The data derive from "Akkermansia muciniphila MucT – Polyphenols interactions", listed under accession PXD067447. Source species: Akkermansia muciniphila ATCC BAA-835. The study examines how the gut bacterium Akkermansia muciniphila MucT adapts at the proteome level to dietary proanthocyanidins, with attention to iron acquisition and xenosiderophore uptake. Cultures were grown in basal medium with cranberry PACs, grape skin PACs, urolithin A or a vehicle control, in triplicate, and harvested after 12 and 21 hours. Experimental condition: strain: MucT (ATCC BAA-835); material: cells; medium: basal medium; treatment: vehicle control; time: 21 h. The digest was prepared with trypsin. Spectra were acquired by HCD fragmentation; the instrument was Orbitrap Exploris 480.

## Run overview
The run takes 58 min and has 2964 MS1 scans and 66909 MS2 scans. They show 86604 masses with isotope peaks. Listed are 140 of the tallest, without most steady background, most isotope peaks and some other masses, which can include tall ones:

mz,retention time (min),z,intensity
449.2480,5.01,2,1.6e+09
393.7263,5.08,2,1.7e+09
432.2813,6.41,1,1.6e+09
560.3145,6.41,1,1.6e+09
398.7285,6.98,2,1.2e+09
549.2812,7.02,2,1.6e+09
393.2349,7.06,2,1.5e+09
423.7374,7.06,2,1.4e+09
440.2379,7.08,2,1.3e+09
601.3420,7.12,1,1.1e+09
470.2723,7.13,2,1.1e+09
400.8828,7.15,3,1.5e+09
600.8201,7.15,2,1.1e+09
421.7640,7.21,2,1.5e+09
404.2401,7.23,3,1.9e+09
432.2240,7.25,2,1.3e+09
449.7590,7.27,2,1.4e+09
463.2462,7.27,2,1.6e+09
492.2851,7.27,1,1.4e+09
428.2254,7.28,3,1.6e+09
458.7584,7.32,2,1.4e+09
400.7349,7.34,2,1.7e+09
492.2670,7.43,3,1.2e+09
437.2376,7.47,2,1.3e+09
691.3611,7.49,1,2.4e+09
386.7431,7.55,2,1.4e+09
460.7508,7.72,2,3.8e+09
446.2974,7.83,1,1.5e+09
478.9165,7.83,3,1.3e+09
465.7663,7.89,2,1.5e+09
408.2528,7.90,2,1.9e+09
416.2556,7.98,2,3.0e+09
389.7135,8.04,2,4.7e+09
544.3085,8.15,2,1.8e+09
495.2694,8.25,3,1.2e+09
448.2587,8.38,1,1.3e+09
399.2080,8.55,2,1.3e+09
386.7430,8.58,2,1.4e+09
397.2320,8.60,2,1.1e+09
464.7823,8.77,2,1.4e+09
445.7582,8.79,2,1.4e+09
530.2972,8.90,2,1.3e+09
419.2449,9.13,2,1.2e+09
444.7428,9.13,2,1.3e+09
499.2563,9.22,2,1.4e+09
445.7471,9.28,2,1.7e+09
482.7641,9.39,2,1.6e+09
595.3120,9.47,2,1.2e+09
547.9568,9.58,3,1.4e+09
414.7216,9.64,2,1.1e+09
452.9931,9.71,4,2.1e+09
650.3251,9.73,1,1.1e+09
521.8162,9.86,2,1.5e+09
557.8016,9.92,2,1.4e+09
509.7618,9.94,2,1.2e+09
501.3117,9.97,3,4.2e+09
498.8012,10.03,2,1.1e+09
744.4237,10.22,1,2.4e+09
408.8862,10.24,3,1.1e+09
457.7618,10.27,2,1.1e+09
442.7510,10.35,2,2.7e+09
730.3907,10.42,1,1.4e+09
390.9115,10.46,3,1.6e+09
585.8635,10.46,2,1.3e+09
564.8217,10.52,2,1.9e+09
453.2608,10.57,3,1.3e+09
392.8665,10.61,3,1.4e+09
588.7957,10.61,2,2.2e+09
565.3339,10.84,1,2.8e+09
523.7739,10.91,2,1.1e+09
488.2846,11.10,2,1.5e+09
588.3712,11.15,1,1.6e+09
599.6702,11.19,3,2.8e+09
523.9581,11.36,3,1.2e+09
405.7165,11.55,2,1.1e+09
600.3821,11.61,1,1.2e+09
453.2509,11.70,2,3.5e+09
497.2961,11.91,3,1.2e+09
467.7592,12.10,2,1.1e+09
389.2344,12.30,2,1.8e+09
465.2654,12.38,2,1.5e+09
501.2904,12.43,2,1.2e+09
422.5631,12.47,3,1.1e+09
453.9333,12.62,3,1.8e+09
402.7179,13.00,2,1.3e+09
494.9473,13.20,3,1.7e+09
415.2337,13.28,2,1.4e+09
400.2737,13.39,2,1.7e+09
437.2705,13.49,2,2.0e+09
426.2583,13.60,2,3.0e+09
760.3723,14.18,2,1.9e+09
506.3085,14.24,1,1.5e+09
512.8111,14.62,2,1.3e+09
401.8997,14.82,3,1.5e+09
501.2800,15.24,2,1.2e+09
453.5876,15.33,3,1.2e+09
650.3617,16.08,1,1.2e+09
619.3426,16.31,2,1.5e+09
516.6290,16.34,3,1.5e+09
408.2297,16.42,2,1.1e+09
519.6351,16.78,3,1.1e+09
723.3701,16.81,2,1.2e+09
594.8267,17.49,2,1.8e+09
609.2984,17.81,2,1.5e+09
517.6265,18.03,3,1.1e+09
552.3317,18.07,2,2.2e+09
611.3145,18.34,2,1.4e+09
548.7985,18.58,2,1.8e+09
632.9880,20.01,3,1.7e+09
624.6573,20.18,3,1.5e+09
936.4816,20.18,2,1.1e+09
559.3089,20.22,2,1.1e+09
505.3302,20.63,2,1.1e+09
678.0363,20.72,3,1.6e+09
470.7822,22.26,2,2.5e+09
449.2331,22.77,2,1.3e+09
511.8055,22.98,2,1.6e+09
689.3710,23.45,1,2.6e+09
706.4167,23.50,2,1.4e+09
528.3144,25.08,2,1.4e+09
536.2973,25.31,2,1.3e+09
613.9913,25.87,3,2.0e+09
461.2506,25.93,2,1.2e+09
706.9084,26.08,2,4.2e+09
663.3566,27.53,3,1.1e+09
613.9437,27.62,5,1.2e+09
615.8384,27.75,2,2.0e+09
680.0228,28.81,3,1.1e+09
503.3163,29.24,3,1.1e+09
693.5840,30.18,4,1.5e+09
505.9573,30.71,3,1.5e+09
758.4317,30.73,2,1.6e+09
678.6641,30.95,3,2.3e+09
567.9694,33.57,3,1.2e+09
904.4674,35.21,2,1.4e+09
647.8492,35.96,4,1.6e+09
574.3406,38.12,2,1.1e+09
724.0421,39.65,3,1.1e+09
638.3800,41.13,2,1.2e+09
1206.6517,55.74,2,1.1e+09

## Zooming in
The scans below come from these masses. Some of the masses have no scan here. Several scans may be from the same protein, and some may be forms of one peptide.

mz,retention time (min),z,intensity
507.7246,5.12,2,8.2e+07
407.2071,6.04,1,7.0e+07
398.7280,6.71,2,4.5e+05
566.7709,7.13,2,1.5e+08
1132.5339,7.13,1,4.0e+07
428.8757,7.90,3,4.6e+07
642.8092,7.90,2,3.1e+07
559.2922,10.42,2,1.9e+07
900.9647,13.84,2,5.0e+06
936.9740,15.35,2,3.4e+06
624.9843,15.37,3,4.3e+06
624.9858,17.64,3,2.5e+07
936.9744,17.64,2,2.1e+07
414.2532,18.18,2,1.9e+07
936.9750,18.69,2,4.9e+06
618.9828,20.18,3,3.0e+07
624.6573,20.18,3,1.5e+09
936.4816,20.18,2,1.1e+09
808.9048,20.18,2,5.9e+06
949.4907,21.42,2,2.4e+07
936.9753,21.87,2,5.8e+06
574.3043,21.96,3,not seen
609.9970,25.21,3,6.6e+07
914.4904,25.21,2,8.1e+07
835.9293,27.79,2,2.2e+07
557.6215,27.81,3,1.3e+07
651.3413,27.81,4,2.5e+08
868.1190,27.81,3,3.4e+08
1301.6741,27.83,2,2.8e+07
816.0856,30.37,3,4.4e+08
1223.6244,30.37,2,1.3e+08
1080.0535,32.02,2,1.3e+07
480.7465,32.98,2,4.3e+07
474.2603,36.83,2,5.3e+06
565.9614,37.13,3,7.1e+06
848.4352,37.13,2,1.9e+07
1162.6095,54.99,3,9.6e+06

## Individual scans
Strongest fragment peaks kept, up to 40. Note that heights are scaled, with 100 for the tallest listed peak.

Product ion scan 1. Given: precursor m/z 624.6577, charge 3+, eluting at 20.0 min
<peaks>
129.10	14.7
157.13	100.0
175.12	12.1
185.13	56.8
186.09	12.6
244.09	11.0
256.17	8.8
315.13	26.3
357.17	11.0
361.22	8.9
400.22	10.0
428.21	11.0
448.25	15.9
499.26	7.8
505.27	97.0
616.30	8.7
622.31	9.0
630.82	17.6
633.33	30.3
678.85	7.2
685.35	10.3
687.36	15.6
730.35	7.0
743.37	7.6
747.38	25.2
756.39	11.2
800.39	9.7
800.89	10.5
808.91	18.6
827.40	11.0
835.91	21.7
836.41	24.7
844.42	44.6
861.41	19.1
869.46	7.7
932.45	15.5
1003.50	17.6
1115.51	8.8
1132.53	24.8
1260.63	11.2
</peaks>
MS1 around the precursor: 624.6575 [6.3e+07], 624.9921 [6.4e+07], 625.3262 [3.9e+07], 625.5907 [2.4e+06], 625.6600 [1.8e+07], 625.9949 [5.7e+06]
Matches:
1. ALANEIKEAANNQGSSVR	0.99
Source protein: Small ribosomal subunit protein uS7 (rpsG, B2UMU3)
Interpreted peaks:
  157.13 a2
  175.12 y1
  185.13 b2
  186.09 internal AN
  244.09 internal NE
  256.17 b3
  315.13 internal ANE
  361.22 y3
  400.22 internal KEAA
  428.21 internal LANE
  448.25 y4
  499.26 b5
  505.27 y5
  616.30 y6-NH3
  622.31 y12-NH3²⁺
  630.82 y12²⁺
  633.33 y6
  678.85 y13-NH3²⁺
  687.36 y13²⁺
  730.35 y7-NH3
  743.37 y14-NH3²⁺
  747.38 y7
  756.39 b15²⁺
  800.39 y15-NH3²⁺
  800.89 y15-NH3²⁺+i
  808.91 y15²⁺
  835.91 y16-NH3²⁺
  836.41 y16-NH3²⁺+i
  844.42 y16²⁺
  861.41 y8
  869.46 b8
  932.45 y9
  1003.50 y10
  1115.51 y11-NH3
  1132.53 y11
  1260.63 y12

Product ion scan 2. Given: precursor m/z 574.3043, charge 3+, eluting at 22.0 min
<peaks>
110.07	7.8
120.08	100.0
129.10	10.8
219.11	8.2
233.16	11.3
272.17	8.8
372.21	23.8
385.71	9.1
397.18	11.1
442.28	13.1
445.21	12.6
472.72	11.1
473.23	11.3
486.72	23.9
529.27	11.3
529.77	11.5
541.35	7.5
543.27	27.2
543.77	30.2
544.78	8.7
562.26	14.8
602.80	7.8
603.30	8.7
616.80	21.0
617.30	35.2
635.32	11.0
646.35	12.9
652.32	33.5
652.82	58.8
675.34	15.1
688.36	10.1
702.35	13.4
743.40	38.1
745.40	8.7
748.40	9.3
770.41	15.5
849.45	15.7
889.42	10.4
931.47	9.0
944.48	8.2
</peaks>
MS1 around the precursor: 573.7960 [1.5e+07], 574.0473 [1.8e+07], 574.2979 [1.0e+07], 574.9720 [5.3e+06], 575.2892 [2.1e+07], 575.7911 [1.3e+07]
Matches: no confident match

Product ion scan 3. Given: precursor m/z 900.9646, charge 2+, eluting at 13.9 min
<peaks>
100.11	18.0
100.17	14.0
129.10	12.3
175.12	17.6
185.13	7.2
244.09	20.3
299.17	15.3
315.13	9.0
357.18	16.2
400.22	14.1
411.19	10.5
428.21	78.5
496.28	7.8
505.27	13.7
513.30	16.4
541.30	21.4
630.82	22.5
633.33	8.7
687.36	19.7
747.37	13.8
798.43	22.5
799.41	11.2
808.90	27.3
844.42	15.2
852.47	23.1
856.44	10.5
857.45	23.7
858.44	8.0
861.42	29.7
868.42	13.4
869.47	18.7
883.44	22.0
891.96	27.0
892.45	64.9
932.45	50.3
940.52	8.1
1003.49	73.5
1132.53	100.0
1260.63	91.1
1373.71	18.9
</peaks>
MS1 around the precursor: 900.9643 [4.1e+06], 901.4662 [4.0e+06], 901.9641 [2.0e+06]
Relative to scan 1, the neutral mass is about 71.04 Da lighter. The peaks in common include scan 1's y9, y10, y11, y12, y12²⁺, y13²⁺, y15²⁺ and y16²⁺. Shifted by that mass: scan 1's b3 to 185.13 (b2 here), b5 to 428.21 (b4 here), b8 to 798.43 (b7 here).
Matches:
1. LANEIKEAANNQGSSVR	0.99
Source protein: Small ribosomal subunit protein uS7 (rpsG, B2UMU3)
Interpreted peaks:
  175.12 y1
  185.13 b2
  244.09 internal NE
  299.17 b3
  315.13 internal ANE
  357.18 internal NEI
  400.22 a4
  411.19 b4-NH3
  428.21 b4
  505.27 y5
  513.30 a5
  541.30 b5
  630.82 y12²⁺
  633.33 y6
  687.36 y13²⁺
  747.37 y7
  798.43 b7
  808.90 y15²⁺
  844.42 y16²⁺
  861.42 y8
  869.47 b8
  891.96 p-H2O²⁺
  892.45 p-NH3²⁺
  932.45 y9
  940.52 b9
  1003.49 y10
  1132.53 y11
  1260.63 y12
  1373.71 y13

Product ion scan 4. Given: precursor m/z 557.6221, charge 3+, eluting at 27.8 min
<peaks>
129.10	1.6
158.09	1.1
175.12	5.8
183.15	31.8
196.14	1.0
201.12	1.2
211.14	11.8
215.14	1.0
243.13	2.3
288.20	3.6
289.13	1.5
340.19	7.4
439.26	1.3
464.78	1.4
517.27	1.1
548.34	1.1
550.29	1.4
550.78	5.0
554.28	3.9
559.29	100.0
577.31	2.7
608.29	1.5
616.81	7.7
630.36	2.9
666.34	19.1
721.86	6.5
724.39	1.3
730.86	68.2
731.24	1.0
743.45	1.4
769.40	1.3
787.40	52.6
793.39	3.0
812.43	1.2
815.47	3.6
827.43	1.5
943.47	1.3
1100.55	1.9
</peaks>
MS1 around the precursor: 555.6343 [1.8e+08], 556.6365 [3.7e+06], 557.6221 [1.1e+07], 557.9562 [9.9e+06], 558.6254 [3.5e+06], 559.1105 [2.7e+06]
Matches:
1. PLEVDPARSESLAMR	0.99
Source protein: Small ribosomal subunit protein uS7 (rpsG, B2UMU3)
Interpreted peaks:
  158.09 y1-NH3
  175.12 y1
  183.15 a2
  201.12 internal SL
  211.14 b2
  215.14 internal LE-CO
  243.13 internal LE
  289.13 y2-NH3
  340.19 b3
  439.26 b4
  550.29 y10-H2O²⁺
  550.78 y10-NH3²⁺
  554.28 b5
  559.29 y10²⁺
  577.31 y5
  608.29 y11-NH3²⁺
  616.81 y11²⁺
  666.34 y12²⁺
  721.86 y13-H2O²⁺
  730.86 y13²⁺
  787.40 y14²⁺
  793.39 y7
  1100.55 y10-NH3

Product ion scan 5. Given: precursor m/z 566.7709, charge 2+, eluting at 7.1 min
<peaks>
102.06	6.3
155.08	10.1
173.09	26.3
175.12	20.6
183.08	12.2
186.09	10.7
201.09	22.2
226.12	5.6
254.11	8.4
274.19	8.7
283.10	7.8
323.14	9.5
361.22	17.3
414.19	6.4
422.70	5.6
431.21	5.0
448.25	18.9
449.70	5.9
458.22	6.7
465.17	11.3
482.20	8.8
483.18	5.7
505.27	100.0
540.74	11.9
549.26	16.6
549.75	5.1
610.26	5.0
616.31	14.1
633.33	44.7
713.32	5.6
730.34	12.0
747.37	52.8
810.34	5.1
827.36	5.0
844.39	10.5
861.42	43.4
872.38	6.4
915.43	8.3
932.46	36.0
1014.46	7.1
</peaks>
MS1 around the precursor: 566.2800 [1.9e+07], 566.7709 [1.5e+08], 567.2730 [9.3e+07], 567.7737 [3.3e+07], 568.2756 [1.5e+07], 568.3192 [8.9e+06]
Against scan 3, the neutral mass is about 668.39 Da lighter. Recurring here: scan 3's y1, y5, y6, y7, y8 and y9. Shifted by that mass: that scan's b8 to 201.09 (b2 here).
Matches:
1. EAANNQGSSVR	0.99
Source protein: Small ribosomal subunit protein uS7 (rpsG, B2UMU3)
Interpreted peaks:
  102.06 a1
  173.09 a2
  175.12 y1
  183.08 b2-H2O
  186.09 internal AN
  201.09 b2
  254.11 b3-H2O
  274.19 y2
  361.22 y3
  422.70 y8-NH3²⁺
  431.21 y8²⁺
  448.25 y4
  458.22 y9-NH3²⁺
  482.20 b5-H2O
  483.18 b5-NH3
  505.27 y5
  610.26 b6-H2O
  616.31 y6-NH3
  633.33 y6
  730.34 y7-NH3
  747.37 y7
  844.39 y8-NH3
  861.42 y8
  915.43 y9-NH3
  932.46 y9

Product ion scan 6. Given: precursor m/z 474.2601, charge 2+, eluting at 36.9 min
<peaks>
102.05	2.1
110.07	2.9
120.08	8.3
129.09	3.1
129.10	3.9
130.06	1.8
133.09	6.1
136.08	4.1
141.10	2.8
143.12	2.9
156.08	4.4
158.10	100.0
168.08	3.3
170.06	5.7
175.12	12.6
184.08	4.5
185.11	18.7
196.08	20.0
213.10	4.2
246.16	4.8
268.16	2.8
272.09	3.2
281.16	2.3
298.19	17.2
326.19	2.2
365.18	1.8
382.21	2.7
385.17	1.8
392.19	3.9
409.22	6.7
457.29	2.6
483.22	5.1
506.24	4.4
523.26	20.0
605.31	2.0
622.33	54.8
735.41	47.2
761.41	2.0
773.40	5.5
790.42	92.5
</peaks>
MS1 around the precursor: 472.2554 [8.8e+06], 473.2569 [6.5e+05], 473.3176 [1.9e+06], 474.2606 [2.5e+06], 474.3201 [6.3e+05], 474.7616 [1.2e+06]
Matches:
1. [+26.0157]-WIVNYAR	0.85
Source protein: Small ribosomal subunit protein uS7 (rpsG, B2UMU3)
Interpreted peaks:
  136.08 immonium Y
  175.12 y1
  185.11 a1
  213.10 b1
  246.16 y2
  298.19 a2
  326.19 b2
  392.19 y3-NH3
  409.22 y3
  506.24 y4-NH3
  523.26 y4
  605.31 y5-NH3
  622.33 y5
  735.41 y6
  773.40 b6

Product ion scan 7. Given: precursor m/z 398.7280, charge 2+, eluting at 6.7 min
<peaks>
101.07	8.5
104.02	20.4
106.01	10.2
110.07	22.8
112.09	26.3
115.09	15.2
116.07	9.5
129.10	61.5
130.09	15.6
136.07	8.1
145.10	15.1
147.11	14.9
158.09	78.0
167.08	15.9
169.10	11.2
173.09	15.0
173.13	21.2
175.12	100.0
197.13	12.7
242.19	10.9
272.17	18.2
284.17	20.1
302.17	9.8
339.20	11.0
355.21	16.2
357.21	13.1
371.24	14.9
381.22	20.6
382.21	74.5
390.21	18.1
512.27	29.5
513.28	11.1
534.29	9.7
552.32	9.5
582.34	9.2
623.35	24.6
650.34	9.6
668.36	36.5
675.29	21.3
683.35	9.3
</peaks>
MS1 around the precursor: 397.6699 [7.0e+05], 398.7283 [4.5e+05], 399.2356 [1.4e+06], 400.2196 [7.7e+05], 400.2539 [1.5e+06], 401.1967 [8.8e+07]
Matches:
1. KGVPMHK	0.95
Source protein: Small ribosomal subunit protein uS7 (rpsG, B2UMU3)
Interpreted peaks:
  110.07 immonium H
  129.10 y1-H2O
  130.09 y1-NH3
  147.11 y1
  169.10 b2-NH3
  284.17 y2
  390.21 p-NH3²⁺
  512.27 y4
  513.28 b5
  650.34 b6
  668.36 y6

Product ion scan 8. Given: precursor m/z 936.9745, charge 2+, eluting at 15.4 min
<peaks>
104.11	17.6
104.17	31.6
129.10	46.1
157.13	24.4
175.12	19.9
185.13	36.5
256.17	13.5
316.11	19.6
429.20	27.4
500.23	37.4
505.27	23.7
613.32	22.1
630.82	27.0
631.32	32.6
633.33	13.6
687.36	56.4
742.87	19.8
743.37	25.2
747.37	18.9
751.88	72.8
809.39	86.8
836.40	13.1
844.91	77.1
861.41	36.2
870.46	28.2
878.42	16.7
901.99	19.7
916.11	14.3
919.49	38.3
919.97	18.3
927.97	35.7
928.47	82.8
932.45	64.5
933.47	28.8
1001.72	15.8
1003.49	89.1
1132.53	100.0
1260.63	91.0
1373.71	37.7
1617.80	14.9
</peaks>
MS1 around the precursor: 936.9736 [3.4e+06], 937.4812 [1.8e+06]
Relative to scan 1, the neutral mass is about 0.98 Da heavier. The peaks in common include scan 1's y7, y8, y9, y10, y11, y12, y12²⁺ and y13²⁺. Shifted by that mass, divided by the ion's charge: scan 1's b5 to 500.23, b8 to 870.46, y15²⁺ to 809.39, y16²⁺ to 844.91.
Matches:
1. ALAN[+0.9840]EIKEAANNQGSSVR	0.98
Source protein: Small ribosomal subunit protein uS7 (rpsG, B2UMU3)
Interpreted peaks:
  157.13 a2
  175.12 y1
  185.13 b2
  256.17 b3
  316.11 internal AN[+0.9840]E
  429.20 internal LAN[+0.9840]E
  500.23 b5
  505.27 y5
  613.32 b6
  630.82 y12²⁺
  631.32 y12²⁺+i
  633.33 y6
  687.36 y13²⁺
  742.87 y14-H2O²⁺
  743.37 y14-NH3²⁺
  747.37 y7
  751.88 y14²⁺
  809.39 y15²⁺
  836.40 y16-NH3²⁺
  844.91 y16²⁺
  861.41 y8
  870.46 b8
  927.97 p-H2O²⁺
  928.47 p-NH3²⁺
  932.45 y9
  1003.49 y10
  1132.53 y11
  1260.63 y12
  1373.71 y13

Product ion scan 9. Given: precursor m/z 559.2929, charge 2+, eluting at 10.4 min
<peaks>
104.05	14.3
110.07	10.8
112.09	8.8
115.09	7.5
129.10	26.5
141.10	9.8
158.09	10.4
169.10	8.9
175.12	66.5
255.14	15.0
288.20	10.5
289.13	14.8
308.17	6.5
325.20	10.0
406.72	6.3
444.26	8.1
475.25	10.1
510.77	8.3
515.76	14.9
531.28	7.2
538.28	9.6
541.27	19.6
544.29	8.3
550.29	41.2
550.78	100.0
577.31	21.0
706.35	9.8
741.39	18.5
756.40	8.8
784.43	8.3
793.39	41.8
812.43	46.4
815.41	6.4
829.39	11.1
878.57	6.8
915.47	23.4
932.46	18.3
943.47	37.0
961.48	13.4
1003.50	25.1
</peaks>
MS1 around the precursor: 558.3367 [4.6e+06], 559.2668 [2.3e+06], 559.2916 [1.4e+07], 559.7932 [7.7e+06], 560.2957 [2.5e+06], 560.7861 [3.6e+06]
Compared with scan 4, the neutral mass is about 553.27 Da lighter. Recurring here: scan 4's y1, y5 and y7. Shifted by that mass, divided by the ion's charge: that scan's y14²⁺ to 510.77 (y9²⁺ here).
Matches:
1. PARSESLAMR	0.99
Source protein: Small ribosomal subunit protein uS7 (rpsG, B2UMU3)
Interpreted peaks:
  104.05 immonium M
  112.09 immonium R-NH3
  141.10 a2
  158.09 y1-NH3
  169.10 b2
  175.12 y1
  289.13 y2-NH3
  308.17 b3-NH3
  325.20 b3
  406.72 b8²⁺
  475.25 y8²⁺
  510.77 y9²⁺
  541.27 b5
  550.29 p-H2O²⁺
  550.78 p-NH3²⁺
  577.31 y5
  706.35 y6
  741.39 b7
  784.43 a8
  793.39 y7
  812.43 b8
  915.47 a9
  932.46 y8-NH3
  943.47 b9
  1003.50 y9-NH3

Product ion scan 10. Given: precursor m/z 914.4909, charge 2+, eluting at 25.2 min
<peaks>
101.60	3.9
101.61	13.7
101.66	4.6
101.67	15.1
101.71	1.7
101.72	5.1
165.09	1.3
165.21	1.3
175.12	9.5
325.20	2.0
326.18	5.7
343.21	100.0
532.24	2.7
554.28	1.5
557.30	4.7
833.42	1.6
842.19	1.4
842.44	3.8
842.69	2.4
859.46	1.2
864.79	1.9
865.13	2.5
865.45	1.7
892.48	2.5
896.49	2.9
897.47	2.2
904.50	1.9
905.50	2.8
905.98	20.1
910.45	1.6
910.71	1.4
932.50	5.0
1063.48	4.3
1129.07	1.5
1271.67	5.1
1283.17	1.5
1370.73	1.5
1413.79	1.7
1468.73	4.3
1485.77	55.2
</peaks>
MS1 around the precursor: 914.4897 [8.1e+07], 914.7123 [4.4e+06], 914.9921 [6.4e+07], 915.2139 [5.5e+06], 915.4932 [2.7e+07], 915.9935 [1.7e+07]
Matches:
1. RVGGATYQVPLEVDPAR	0.90
Source protein: Small ribosomal subunit protein uS7 (rpsG, B2UMU3)
Interpreted peaks:
  175.12 y1
  325.20 y3-H2O
  326.18 y3-NH3
  343.21 y3
  554.28 internal PLEVD
  557.30 y5
  833.42 b8
  896.49 y8
  904.50 a9
  905.98 p-NH3²⁺
  932.50 b9
  1271.67 b12
  1370.73 b13
  1468.73 b14-NH3
  1485.77 b14

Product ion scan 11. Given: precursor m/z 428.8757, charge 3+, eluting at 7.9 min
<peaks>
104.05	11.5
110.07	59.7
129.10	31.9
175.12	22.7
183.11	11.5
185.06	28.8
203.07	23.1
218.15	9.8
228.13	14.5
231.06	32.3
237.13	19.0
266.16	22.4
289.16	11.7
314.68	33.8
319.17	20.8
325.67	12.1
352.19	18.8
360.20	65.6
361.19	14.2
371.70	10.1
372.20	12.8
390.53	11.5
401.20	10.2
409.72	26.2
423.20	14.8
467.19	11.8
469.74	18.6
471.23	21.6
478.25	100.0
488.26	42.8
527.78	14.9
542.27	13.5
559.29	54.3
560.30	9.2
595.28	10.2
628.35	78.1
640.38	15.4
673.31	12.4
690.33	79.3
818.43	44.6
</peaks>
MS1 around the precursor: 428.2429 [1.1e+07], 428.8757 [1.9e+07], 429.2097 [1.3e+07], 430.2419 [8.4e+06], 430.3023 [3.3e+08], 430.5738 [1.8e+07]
Matches:
1. DDVHKMAQANR	0.99
Source protein: Small ribosomal subunit protein uS7 (rpsG, B2UMU3)
Interpreted peaks:
  104.05 immonium M
  110.07 immonium H
  175.12 y1
  203.07 a2
  231.06 b2
  237.13 internal VH
  266.16 internal HK
  289.16 y2
  319.17 y8³⁺
  352.19 y9³⁺
  360.20 y3
  390.53 y10³⁺
  401.20 y7-NH3²⁺
  409.72 y7²⁺
  423.20 p-NH3³⁺
  467.19 b4
  469.74 y8-NH3²⁺
  471.23 y4-NH3
  478.25 y8²⁺
  488.26 y4
  527.78 y9²⁺
  542.27 y5-NH3
  559.29 y5
  595.28 b5
  673.31 y6-NH3
  690.33 y6
  818.43 y7

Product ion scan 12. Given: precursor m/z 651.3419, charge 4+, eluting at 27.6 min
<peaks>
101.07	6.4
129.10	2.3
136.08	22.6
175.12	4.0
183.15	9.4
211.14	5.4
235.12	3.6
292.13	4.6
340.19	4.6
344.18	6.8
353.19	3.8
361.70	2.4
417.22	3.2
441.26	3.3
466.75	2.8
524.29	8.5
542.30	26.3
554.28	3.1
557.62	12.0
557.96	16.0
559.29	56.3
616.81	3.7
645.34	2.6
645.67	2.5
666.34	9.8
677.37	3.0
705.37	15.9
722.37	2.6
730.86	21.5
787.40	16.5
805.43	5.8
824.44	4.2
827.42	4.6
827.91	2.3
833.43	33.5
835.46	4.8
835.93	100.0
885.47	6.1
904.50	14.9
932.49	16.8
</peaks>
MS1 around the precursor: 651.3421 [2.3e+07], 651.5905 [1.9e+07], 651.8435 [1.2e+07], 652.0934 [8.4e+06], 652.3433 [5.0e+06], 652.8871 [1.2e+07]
Against scan 10, this peptide measures about 774.37 Da heavier. The peaks in common include that scan's b8, b9 and y1.
Matches:
1. RVGGATYQVPLEVDPARSESLAMR	0.99
Source protein: Small ribosomal subunit protein uS7 (rpsG, B2UMU3)
Interpreted peaks:
  101.07 immonium Q
  136.08 immonium Y
  175.12 y1
  183.15 internal PL-CO
  211.14 internal PL
  292.13 internal YQ
  340.19 internal PLE
  344.18 b7-H2O²⁺
  353.19 b7²⁺
  417.22 b8²⁺
  441.26 b5
  466.75 b9²⁺
  524.29 b6-H2O
  542.30 b6
  554.28 internal PLEVD
  557.62 y15³⁺
  557.96 y15³⁺+i
  559.29 y10²⁺
  616.81 y11²⁺
  666.34 y12²⁺
  677.37 b13-NH3²⁺
  705.37 b7
  730.86 y13²⁺
  787.40 y14²⁺
  805.43 a8
  833.43 b8
  835.93 y15²⁺
  885.47 y16²⁺
  904.50 a9
  932.49 b9

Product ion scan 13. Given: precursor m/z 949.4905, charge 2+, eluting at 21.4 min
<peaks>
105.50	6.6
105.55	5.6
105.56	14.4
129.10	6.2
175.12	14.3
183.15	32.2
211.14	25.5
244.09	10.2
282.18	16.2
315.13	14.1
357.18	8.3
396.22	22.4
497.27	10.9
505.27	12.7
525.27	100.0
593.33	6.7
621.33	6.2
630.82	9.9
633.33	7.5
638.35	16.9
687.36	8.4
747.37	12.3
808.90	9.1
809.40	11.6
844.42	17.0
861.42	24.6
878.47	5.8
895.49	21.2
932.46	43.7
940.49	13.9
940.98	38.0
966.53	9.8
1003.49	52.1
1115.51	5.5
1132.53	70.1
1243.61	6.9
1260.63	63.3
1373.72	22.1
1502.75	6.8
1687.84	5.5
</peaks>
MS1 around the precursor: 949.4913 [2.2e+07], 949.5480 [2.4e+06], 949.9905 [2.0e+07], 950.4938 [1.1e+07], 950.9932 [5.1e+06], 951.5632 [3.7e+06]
Against scan 1, the neutral mass is about 26.02 Da heavier. Shared peaks include that scan's y9, y10, y11, y12, y12²⁺, y13²⁺, y15²⁺ and y16²⁺. Shifted by that mass: that scan's b2 to 211.14, b3 to 282.18, b5 to 525.27, b8 to 895.49.
Matches:
1. [+26.0157]-ALANEIKEAANNQGSSVR	0.85
Source protein: Small ribosomal subunit protein uS7 (rpsG, B2UMU3)
Interpreted peaks:
  175.12 y1
  183.15 a2
  211.14 b2
  244.09 internal NE
  282.18 b3
  315.13 internal ANE
  357.18 internal NEI
  396.22 b4
  497.27 a5
  505.27 y5
  525.27 b5
  621.33 b6-NH3
  630.82 y12²⁺
  633.33 y6
  638.35 b6
  687.36 y13²⁺
  747.37 y7
  808.90 y15²⁺
  809.40 y15²⁺+i
  844.42 y16²⁺
  861.42 y8
  895.49 b8
  932.46 y9
  940.49 p-H2O²⁺
  940.98 p-NH3²⁺
  966.53 b9
  1003.49 y10
  1115.51 y11-NH3
  1132.53 y11
  1243.61 y12-NH3
  1260.63 y12
  1373.72 y13
  1502.75 y14
  1687.84 y16

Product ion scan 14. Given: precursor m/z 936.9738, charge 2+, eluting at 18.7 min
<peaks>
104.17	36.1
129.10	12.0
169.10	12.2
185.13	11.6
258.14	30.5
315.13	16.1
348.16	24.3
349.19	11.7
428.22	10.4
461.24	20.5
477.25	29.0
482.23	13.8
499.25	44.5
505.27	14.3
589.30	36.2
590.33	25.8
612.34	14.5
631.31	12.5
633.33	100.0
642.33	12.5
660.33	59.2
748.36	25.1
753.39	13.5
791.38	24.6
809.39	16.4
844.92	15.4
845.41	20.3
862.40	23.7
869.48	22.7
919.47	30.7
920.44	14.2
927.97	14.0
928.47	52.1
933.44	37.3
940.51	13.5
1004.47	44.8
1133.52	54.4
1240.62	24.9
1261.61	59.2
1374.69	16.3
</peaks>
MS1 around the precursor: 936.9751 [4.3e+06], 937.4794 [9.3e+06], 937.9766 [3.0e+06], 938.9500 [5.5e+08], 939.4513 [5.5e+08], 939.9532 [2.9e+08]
The same precursor as scan 8, but 3 min later. A modification may sit on another residue here, which would move the fragments between the two sites. Recurring here: that scan's b2, y5, y6, y15²⁺ and y16²⁺.
Matches:
1. ALANEIKEAANN[+0.9840]QGSSVR	0.99
Source protein: Small ribosomal subunit protein uS7 (rpsG, B2UMU3)
Interpreted peaks:
  185.13 b2
  258.14 internal KE
  315.13 internal ANE
  428.22 internal LANE
  482.23 b5-NH3
  499.25 b5
  505.27 y5
  612.34 b6
  631.31 y12²⁺
  633.33 y6
  748.36 y7
  791.38 b16-H2O²⁺
  809.39 y15²⁺
  844.92 y16²⁺
  845.41 y16²⁺+i
  862.40 y8
  869.48 b8
  927.97 p-H2O²⁺
  928.47 p-NH3²⁺
  933.44 y9
  940.51 b9
  1004.47 y10
  1133.52 y11
  1240.62 b12
  1261.61 y12
  1374.69 y13

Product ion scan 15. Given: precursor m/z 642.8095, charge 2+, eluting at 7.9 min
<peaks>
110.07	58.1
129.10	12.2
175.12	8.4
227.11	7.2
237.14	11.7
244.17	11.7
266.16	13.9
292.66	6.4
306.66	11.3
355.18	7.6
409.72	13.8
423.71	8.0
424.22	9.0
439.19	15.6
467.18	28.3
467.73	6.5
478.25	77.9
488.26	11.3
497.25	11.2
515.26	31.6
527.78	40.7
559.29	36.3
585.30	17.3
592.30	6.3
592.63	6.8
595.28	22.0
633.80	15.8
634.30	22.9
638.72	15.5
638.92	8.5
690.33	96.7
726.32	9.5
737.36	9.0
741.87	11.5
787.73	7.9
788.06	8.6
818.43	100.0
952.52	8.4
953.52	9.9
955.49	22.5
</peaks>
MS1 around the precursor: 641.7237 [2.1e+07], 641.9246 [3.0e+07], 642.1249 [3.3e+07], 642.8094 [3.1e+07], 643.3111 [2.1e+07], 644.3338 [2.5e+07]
The same neutral mass as scan 11, at another charge and at about the same time. The peaks in common include scan 11's y1, y4, y5, y6, y7, y7²⁺, y8²⁺ and y9²⁺.
Matches:
1. DDVHKMAQANR	0.99
Source protein: Small ribosomal subunit protein uS7 (rpsG, B2UMU3)
Interpreted peaks:
  110.07 immonium H
  175.12 y1
  237.14 internal VH
  266.16 internal HK
  409.72 y7²⁺
  439.19 a4
  467.18 b4
  478.25 y8²⁺
  488.26 y4
  527.78 y9²⁺
  559.29 y5
  585.30 y10²⁺
  595.28 b5
  633.80 p-H2O²⁺
  634.30 p-NH3²⁺
  690.33 y6
  726.32 b6
  818.43 y7
  955.49 y8

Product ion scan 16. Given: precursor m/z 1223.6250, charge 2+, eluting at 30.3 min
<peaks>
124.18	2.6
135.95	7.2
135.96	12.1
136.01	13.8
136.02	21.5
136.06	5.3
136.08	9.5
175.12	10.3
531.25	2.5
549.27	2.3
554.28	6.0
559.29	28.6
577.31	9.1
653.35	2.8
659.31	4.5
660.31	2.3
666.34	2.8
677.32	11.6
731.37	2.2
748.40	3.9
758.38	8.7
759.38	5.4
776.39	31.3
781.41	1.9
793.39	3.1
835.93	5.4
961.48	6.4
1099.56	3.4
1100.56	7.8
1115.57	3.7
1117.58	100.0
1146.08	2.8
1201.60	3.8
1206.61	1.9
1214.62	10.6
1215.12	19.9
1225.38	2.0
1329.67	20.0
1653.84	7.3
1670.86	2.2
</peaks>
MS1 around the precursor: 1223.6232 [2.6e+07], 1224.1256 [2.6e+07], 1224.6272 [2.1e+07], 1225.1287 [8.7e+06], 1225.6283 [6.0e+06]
Relative to scan 12, the neutral mass is about 156.10 Da lighter. The peaks in common include scan 12's y1, y12²⁺ and y15²⁺. Shifted by that mass: scan 12's b7 to 549.27 (b6 here), b8 to 677.32 (b7 here), b9 to 776.39 (b8 here).
Matches:
1. VGGATYQVPLEVDPARSESLAMR	0.90
Source protein: Small ribosomal subunit protein uS7 (rpsG, B2UMU3)
Interpreted peaks:
  136.08 immonium Y
  175.12 y1
  531.25 b6-H2O
  549.27 b6
  554.28 internal PLEVD
  577.31 y5
  659.31 b7-H2O
  666.34 y12²⁺
  677.32 b7
  748.40 a8
  758.38 b8-H2O
  776.39 b8
  793.39 y7
  835.93 y15²⁺
  1099.56 y10-H2O
  1100.56 y10-NH3
  1115.57 b11
  1117.58 y10
  1215.12 p-NH3²⁺
  1329.67 b13
  1670.86 y15

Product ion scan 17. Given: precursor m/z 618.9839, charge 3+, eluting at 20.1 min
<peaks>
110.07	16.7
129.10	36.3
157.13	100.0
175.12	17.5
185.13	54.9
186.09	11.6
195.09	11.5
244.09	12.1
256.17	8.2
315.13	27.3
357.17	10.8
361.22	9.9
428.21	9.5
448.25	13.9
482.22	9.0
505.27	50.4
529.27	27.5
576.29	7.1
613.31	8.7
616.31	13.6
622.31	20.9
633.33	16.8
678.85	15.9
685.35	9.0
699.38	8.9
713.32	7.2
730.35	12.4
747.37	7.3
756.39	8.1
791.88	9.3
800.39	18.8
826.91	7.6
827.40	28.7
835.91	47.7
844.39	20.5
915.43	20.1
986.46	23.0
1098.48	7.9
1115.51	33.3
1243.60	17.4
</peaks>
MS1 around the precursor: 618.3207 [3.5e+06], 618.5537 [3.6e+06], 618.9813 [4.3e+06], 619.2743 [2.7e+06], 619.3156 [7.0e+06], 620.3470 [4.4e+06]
Relative to scan 1, this peptide measures about 17.02 Da lighter. The peaks in common include that scan's b2, b3, y1, y3, y4, y5 and y6. Moved by the same mass: scan 1's y7 to 730.35, y8 to 844.39, y9 to 915.43, y10 to 986.46, y11 to 1115.51.
Matches:
1. ALANEIKEAANN[-17.0265]QGSSVR	0.55
2. ALANEIKEAAN[-17.0265]NQGSSVR	0.20
Source protein: Small ribosomal subunit protein uS7 (rpsG, B2UMU3), if the peptide is right
Interpreted peaks (first sequence):
  157.13 a2
  175.12 y1
  185.13 b2
  186.09 internal AN
  244.09 internal NE
  256.17 b3
  315.13 internal ANE
  361.22 y3
  428.21 internal LANE
  448.25 y4
  482.22 b5-NH3
  505.27 y5
  613.31 p-NH3³⁺
  616.31 y6-NH3
  622.31 y12²⁺
  633.33 y6
  678.85 y13²⁺
  713.32 y7-NH3
  730.35 y7
  791.88 y15-NH3²⁺
  800.39 y15²⁺
  826.91 y16-H2O²⁺
  827.40 y16-NH3²⁺
  835.91 y16²⁺
  844.39 y8
  915.43 y9
  986.46 y10
  1098.48 y11-NH3
  1115.51 y11
  1243.60 y12

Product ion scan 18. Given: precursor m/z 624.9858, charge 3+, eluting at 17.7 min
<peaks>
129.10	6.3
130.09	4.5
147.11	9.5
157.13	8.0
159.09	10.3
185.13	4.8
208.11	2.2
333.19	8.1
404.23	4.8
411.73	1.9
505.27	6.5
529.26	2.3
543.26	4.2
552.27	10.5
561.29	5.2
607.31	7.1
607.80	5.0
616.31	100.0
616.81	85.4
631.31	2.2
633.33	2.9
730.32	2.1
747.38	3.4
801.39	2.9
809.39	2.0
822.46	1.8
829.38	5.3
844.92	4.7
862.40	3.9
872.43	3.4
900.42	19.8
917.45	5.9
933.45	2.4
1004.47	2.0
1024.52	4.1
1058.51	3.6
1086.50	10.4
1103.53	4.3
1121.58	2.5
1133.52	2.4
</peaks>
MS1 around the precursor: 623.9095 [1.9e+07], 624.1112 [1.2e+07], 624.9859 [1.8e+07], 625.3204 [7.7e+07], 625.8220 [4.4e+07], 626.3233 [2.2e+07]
The same neutral mass as scan 8, at another charge, but 2 min later. A modification may sit on another residue here, which would move the fragments between the two sites. Recurring here: scan 8's b2, y5, y6, y7, y15²⁺ and y16²⁺.
Matches:
1. ALANEIKEAAN[+0.9840]NQGSSVR	0.90
2. ALANEIKEAANN[+0.9840]QGSSVR	0.05
Source protein: Small ribosomal subunit protein uS7 (rpsG, B2UMU3)
Interpreted peaks (first sequence):
  157.13 a2
  185.13 b2
  505.27 y5
  616.31 y6-NH3
  631.31 y12²⁺
  633.33 y6
  747.38 y7
  809.39 y15²⁺
  844.92 y16²⁺
  862.40 y8
  933.45 y9
  1004.47 y10
  1133.52 y11

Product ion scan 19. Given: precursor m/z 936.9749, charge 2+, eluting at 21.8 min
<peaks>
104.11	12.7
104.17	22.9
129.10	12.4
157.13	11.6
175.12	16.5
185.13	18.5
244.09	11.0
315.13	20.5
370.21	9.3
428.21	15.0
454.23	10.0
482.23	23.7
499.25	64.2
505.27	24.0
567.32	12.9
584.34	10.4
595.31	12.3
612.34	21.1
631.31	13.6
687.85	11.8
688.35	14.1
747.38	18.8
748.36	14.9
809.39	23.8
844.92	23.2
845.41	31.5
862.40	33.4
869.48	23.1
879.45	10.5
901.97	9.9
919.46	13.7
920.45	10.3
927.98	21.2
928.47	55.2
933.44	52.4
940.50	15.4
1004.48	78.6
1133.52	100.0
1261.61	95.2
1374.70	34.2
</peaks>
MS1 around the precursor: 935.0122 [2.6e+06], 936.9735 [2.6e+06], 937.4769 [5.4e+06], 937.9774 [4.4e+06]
Same neutral mass as scan 18, in a different charge state, but 4 min later. Shared peaks include that scan's y7, y8, y9, y10, y11, y12²⁺, y15²⁺ and y16²⁺.
Matches:
1. ALANEIKEAAN[+0.9840]NQGSSVR	0.60
2. ALANEIKEAANNQ[+0.9840]GSSVR	0.30
3. ALANEIKEAANN[+0.9840]QGSSVR	0.10
Source protein: Small ribosomal subunit protein uS7 (rpsG, B2UMU3)
Interpreted peaks (first sequence):
  157.13 a2
  175.12 y1
  185.13 b2
  244.09 internal NE
  315.13 internal ANE
  370.21 b4
  428.21 internal LANE
  482.23 b5-NH3
  499.25 b5
  505.27 y5
  584.34 a6
  595.31 b6-NH3
  612.34 b6
  631.31 y12²⁺
  687.85 y13²⁺
  747.38 y7
  809.39 y15²⁺
  844.92 y16²⁺
  862.40 y8
  869.48 b8
  927.98 p-H2O²⁺
  933.44 y9
  940.50 b9
  1004.48 y10
  1133.52 y11
  1261.61 y12
  1374.70 y13

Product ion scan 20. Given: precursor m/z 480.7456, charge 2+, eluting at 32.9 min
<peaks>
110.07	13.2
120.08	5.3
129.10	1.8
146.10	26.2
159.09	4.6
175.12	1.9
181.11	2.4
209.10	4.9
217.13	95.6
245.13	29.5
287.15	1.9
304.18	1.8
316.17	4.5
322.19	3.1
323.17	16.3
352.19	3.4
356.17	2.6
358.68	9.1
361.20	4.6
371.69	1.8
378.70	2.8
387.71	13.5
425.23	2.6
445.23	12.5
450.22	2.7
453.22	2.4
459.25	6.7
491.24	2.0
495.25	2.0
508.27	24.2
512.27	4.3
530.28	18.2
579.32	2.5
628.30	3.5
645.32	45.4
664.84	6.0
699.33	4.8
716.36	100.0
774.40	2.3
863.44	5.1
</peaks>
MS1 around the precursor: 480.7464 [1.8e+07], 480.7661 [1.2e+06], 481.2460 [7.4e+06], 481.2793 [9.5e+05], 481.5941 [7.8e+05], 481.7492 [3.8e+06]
Matches:
1. [+26.0157]-AFAHFRW	0.75
Source protein: Small ribosomal subunit protein uS7 (rpsG, B2UMU3), if the peptide is right
Interpreted peaks:
  110.07 immonium H
  120.08 immonium F
  159.09 immonium W
  181.11 internal AH-CO
  209.10 internal AH
  217.13 a2
  245.13 b2
  304.18 internal FR
  316.17 b3
  323.17 y4²⁺
  356.17 internal FAH
  358.68 y5²⁺
  361.20 y2
  378.70 b6²⁺
  425.23 a4
  453.22 b4
  491.24 y3-NH3
  508.27 y3
  512.27 internal AHFR
  628.30 y4-NH3
  645.32 y4
  699.33 y5-NH3
  716.36 y5

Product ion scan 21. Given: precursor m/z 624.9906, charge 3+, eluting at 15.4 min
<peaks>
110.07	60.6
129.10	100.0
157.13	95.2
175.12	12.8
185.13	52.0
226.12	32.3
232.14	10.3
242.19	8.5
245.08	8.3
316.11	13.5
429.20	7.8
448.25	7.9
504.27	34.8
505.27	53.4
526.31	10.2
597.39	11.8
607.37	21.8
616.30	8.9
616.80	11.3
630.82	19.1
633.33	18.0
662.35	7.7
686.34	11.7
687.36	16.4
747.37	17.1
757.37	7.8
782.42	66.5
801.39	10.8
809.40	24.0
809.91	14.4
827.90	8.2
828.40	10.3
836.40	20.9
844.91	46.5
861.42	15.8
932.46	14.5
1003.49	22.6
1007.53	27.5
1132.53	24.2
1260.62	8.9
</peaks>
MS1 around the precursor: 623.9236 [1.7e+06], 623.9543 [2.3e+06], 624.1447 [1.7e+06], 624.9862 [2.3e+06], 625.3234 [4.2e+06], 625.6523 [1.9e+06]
Same precursor as scan 18, but 2 min earlier. A modification may sit on another residue here, which would move the fragments between the two sites. The peaks in common include that scan's b2, y5, y6, y7, y15²⁺ and y16²⁺.
Matches:
1. ALAN[+0.9840]EIKEAANNQGSSVR	0.85
Source protein: Small ribosomal subunit protein uS7 (rpsG, B2UMU3)
Interpreted peaks:
  157.13 a2
  175.12 y1
  185.13 b2
  242.19 internal IK
  245.08 internal N[+0.9840]E
  316.11 internal AN[+0.9840]E
  429.20 internal LAN[+0.9840]E
  448.25 y4
  505.27 y5
  616.30 y6-NH3
  630.82 y12²⁺
  633.33 y6
  687.36 y13²⁺
  747.37 y7
  809.40 y15²⁺
  836.40 y16-NH3²⁺
  844.91 y16²⁺
  861.42 y8
  932.46 y9
  1003.49 y10
  1132.53 y11
  1260.62 y12

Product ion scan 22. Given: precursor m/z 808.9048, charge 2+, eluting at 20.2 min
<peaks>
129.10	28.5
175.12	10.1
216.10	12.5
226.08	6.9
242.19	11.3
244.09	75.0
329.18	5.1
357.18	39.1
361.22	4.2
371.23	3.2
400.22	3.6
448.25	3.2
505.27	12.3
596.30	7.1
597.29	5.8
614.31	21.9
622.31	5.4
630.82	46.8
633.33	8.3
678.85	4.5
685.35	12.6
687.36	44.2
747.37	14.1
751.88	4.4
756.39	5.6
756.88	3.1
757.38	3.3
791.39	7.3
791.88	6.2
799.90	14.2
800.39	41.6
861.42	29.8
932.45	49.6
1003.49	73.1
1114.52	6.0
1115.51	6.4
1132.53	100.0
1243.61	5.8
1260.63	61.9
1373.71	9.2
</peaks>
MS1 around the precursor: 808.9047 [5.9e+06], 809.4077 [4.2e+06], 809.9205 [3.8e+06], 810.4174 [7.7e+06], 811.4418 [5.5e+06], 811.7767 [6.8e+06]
Relative to scan 3, the neutral mass is about 184.12 Da lighter. Shared peaks include scan 3's y8, y9, y10, y11, y12, y12²⁺, y13 and y13²⁺. Shifted by that mass: that scan's b4 to 244.09 (b2 here), b5 to 357.18 (b3 here), b7 to 614.31 (b5 here), b8 to 685.35 (b6 here), b9 to 756.39 (b7 here).
Matches:
1. NEIKEAANNQGSSVR	0.99
Source protein: Small ribosomal subunit protein uS7 (rpsG, B2UMU3)
Interpreted peaks:
  175.12 y1
  216.10 a2
  226.08 b2-H2O
  242.19 internal IK
  244.09 b2
  329.18 a3
  357.18 b3
  361.22 y3
  371.23 internal EIK
  400.22 internal KEAA
  448.25 y4
  505.27 y5
  596.30 b5-H2O
  597.29 b5-NH3
  614.31 b5
  622.31 y12-NH3²⁺
  630.82 y12²⁺
  633.33 y6
  678.85 y13-NH3²⁺
  685.35 b6
  687.36 y13²⁺
  747.37 y7
  751.88 y14²⁺
  756.39 b7
  799.90 p-H2O²⁺
  800.39 p-NH3²⁺
  861.42 y8
  932.45 y9
  1003.49 y10
  1114.52 y11-H2O
  1115.51 y11-NH3
  1132.53 y11
  1243.61 y12-NH3
  1260.63 y12
  1373.71 y13

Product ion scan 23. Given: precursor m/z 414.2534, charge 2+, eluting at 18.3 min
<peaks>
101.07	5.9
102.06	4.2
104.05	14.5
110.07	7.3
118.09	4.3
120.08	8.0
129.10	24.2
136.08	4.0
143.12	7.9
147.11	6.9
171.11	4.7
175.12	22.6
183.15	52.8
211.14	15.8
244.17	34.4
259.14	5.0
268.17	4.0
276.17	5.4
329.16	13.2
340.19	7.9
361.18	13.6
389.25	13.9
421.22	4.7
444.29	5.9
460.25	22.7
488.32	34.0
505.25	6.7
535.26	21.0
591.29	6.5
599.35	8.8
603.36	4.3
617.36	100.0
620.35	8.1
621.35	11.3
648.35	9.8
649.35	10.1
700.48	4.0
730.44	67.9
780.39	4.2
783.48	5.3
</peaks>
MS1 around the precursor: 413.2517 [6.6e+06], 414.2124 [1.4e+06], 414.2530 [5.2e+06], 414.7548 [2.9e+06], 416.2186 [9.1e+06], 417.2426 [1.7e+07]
Matches:
1. PLEVITR	0.98
Source protein: Small ribosomal subunit protein uS7 (rpsG, B2UMU3)
Interpreted peaks:
  102.06 immonium E
  175.12 y1
  183.15 a2
  211.14 b2
  259.14 y2-NH3
  276.17 y2
  340.19 b3
  389.25 y3
  488.32 y4
  599.35 y5-H2O
  617.36 y5
  730.44 y6

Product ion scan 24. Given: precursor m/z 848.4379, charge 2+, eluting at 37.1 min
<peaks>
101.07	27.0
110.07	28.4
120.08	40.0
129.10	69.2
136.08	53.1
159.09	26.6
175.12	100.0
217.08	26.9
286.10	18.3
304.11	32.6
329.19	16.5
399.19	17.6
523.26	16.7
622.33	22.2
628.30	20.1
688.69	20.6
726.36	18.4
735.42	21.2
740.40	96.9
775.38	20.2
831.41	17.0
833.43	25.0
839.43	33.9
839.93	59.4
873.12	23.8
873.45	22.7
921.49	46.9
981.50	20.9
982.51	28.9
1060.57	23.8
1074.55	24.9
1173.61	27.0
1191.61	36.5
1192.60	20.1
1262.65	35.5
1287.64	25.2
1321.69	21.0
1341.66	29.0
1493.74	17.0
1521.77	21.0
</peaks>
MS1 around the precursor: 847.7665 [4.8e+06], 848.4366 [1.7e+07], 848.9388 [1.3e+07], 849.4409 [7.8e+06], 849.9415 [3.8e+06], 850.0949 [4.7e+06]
Against scan 6, this peptide measures about 748.36 Da heavier. Recurring here: that scan's y1, y4, y5 and y6. Moved by the same mass: scan 6's b2 to 1074.55 (b9 here).
Matches:
1. SESLAMRWIVNYAR	0.99
Source protein: Small ribosomal subunit protein uS7 (rpsG, B2UMU3)
Interpreted peaks:
  136.08 immonium Y
  159.09 immonium W
  175.12 y1
  217.08 b2
  286.10 b3-H2O
  304.11 b3
  399.19 b4-H2O
  523.26 y4
  622.33 y5
  735.42 y6
  740.40 y12²⁺
  775.38 b7
  839.43 p-H2O²⁺
  839.93 p-NH3²⁺
  921.49 y7
  1060.57 y8-NH3
  1074.55 b9
  1173.61 b10
  1191.61 y9-NH3
  1262.65 y10-NH3
  1287.64 b11

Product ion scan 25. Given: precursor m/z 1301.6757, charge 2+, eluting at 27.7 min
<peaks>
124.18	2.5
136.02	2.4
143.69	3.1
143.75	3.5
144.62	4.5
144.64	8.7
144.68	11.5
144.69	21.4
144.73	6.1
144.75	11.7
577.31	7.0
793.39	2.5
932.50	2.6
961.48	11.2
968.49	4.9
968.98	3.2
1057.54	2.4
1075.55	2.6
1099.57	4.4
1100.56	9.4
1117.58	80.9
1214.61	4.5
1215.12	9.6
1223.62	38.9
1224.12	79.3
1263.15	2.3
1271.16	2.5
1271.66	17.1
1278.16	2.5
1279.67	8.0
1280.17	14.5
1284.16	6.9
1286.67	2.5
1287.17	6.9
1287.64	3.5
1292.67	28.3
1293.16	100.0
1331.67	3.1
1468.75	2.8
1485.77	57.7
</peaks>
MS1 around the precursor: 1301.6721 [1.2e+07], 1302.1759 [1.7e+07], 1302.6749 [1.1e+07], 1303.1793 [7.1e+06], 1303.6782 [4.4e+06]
Compared with scan 16, the neutral mass is about 156.10 Da heavier. Shared peaks include scan 16's y5, y7 and y10. Shifted by that mass: that scan's b8 to 932.50 (b9 here), b13 to 1485.77 (b14 here).
Matches:
1. RVGGATYQVPLEVDPARSESLAMR	0.90
Source protein: Small ribosomal subunit protein uS7 (rpsG, B2UMU3)
Interpreted peaks:
  577.31 y5
  793.39 y7
  932.50 b9
  1099.57 y10-H2O
  1100.56 y10-NH3
  1117.58 y10
  1214.61 b23²⁺
  1215.12 y23-NH3²⁺
  1223.62 y23²⁺
  1224.12 y23²⁺+i
  1292.67 p-H2O²⁺
  1293.16 p-NH3²⁺
  1331.67 y12
  1468.75 b14-NH3
  1485.77 b14

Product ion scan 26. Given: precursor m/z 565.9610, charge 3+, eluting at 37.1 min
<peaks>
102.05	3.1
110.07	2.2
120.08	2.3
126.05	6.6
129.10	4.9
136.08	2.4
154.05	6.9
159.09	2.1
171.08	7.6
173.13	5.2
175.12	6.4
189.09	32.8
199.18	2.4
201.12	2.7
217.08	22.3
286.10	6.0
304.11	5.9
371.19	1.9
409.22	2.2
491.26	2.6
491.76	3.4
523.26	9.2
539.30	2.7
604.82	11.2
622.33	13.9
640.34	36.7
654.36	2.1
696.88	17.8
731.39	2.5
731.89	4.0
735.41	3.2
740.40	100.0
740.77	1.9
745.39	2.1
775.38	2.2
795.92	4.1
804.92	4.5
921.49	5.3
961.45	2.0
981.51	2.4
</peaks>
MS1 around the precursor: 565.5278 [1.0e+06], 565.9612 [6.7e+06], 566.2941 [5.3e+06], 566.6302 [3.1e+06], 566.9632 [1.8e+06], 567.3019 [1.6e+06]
The same neutral mass as scan 24, at another charge and at about the same time. The peaks in common include scan 24's b3, b7, y1, y4, y5, y6, y7 and y12²⁺.
Matches:
1. SESLAMRWIVNYAR	0.99
Source protein: Small ribosomal subunit protein uS7 (rpsG, B2UMU3)
Interpreted peaks:
  102.05 immonium E
  136.08 immonium Y
  159.09 immonium W
  173.13 internal SL-CO
  175.12 y1
  189.09 a2
  201.12 internal SL
  217.08 b2
  286.10 b3-H2O
  304.11 b3
  409.22 y3
  523.26 y4
  539.30 y8²⁺
  604.82 y9²⁺
  622.33 y5
  640.34 y10²⁺
  696.88 y11²⁺
  731.39 y12-H2O²⁺
  731.89 y12-NH3²⁺
  735.41 y6
  740.40 y12²⁺
  775.38 b7
  795.92 y13-H2O²⁺
  804.92 y13²⁺
  921.49 y7
  961.45 b8

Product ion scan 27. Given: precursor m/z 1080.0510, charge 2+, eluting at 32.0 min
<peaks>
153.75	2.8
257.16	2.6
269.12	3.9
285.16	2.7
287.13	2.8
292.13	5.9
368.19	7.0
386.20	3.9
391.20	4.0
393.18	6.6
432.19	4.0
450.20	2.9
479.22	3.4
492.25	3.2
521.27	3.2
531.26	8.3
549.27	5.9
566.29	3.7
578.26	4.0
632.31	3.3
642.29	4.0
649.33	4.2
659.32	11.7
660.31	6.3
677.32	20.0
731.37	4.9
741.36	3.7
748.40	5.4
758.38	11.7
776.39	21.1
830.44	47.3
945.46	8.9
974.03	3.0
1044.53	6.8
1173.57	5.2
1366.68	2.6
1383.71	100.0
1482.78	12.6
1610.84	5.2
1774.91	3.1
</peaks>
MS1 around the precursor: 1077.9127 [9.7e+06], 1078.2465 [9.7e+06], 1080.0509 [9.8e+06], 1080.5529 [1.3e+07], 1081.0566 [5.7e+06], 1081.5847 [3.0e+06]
Relative to scan 16, the neutral mass is about 287.15 Da lighter. Recurring here: scan 16's b6, b7 and b8. Shifted by that mass: scan 16's y10 to 830.44 (y8 here), y15 to 1383.71 (y13 here).
Matches:
1. VGGATYQVPLEVDPARSESLA	0.90
Source protein: Small ribosomal subunit protein uS7 (rpsG, B2UMU3)
Interpreted peaks:
  257.16 a4
  285.16 b4
  287.13 internal GGAT
  292.13 internal YQ
  368.19 b5-H2O
  386.20 b5
  391.20 internal YQV
  393.18 internal TYQ
  492.25 internal TYQV
  521.27 a6
  531.26 b6-H2O
  549.27 b6
  649.33 a7
  659.32 b7-H2O
  677.32 b7
  748.40 a8
  758.38 b8-H2O
  776.39 b8
  830.44 y8
  945.46 y9
  1044.53 y10
  1173.57 y11
  1366.68 y13-NH3
  1383.71 y13
  1482.78 y14
  1610.84 y15

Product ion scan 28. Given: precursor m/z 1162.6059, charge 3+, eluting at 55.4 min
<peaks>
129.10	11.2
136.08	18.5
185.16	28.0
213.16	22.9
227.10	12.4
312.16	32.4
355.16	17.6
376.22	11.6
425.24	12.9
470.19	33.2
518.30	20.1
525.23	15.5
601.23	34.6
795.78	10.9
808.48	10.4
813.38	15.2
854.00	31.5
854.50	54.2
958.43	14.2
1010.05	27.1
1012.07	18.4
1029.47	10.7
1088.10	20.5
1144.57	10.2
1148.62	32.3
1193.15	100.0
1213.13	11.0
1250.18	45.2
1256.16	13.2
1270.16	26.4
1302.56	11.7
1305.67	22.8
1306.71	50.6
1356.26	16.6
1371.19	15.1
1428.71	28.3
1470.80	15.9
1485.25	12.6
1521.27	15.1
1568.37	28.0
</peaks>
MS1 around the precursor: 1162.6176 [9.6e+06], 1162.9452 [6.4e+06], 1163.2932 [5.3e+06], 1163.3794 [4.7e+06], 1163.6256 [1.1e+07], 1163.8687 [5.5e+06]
Matches:
1. IVYAAIDMANEGTDSIDPLEVITRAIENAKPR	0.60
Source protein: Small ribosomal subunit protein uS7 (rpsG, B2UMU3), if the peptide is right
Interpreted peaks:
  136.08 immonium Y
  185.16 a2
  213.16 b2
  376.22 b3
  518.30 b5
  854.00 y15²⁺
  854.50 y15²⁺+i

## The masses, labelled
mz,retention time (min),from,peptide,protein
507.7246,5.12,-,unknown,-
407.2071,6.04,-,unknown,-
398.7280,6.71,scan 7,KGVPMHK,rpsG
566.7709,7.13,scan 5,EAANNQGSSVR,rpsG
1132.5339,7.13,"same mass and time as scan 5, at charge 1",EAANNQGSSVR,rpsG
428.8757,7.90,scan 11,DDVHKMAQANR,rpsG
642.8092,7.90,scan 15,DDVHKMAQANR,rpsG
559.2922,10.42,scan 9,PARSESLAMR,rpsG
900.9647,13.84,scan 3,LANEIKEAANNQGSSVR,rpsG
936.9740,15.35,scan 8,ALAN[+0.9840]EIKEAANNQGSSVR,rpsG
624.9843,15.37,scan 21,ALAN[+0.9840]EIKEAANNQGSSVR,rpsG
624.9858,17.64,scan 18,ALANEIKEAAN[+0.9840]NQGSSVR (site uncertain),rpsG
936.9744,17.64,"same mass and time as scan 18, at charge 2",ALANEIKEAAN[+0.9840]NQGSSVR (site uncertain),rpsG
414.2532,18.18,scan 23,PLEVITR,rpsG
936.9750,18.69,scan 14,ALANEIKEAANN[+0.9840]QGSSVR,rpsG
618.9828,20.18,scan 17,ALANEIKEAANN[-17.0265]QGSSVR (uncertain),"rpsG, if the peptide is right"
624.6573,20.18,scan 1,ALANEIKEAANNQGSSVR,rpsG
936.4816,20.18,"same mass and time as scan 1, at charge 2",ALANEIKEAANNQGSSVR,rpsG
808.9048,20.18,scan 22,NEIKEAANNQGSSVR,rpsG
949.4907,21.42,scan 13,[+26.0157]-ALANEIKEAANNQGSSVR,rpsG
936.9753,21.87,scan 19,ALANEIKEAAN[+0.9840]NQGSSVR (site uncertain),rpsG
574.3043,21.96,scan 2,unknown,-
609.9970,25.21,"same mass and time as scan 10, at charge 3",RVGGATYQVPLEVDPAR,rpsG
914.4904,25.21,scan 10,RVGGATYQVPLEVDPAR,rpsG
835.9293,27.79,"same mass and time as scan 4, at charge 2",PLEVDPARSESLAMR,rpsG
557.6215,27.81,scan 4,PLEVDPARSESLAMR,rpsG
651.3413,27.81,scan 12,RVGGATYQVPLEVDPARSESLAMR,rpsG
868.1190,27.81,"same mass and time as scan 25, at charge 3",RVGGATYQVPLEVDPARSESLAMR,rpsG
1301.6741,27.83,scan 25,RVGGATYQVPLEVDPARSESLAMR,rpsG
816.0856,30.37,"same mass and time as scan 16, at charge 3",VGGATYQVPLEVDPARSESLAMR,rpsG
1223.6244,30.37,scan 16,VGGATYQVPLEVDPARSESLAMR,rpsG
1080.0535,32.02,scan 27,VGGATYQVPLEVDPARSESLA,rpsG
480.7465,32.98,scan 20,[+26.0157]-AFAHFRW (uncertain),"rpsG, if the peptide is right"
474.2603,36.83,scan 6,[+26.0157]-WIVNYAR,rpsG
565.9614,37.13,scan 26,SESLAMRWIVNYAR,rpsG
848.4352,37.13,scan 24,SESLAMRWIVNYAR,rpsG
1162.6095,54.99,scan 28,IVYAAIDMANEGTDSIDPLEVITRAIENAKPR (uncertain),"rpsG, if the peptide is right"

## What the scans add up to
- Scans 1, 3, 4, 5, 6, 7, 8, 9, 10, 11, 12, 13, 14, 15, 16, 18, 19, 21, 22, 23, 24, 25, 26 and 27: 15 peptides of Small ribosomal subunit protein uS7 (rpsG, B2UMU3). These scans cover residues 59-65, 80-110, 113-137 and 140-150 of its 157 residues. Scans 17, 20 and 28 may belong here too.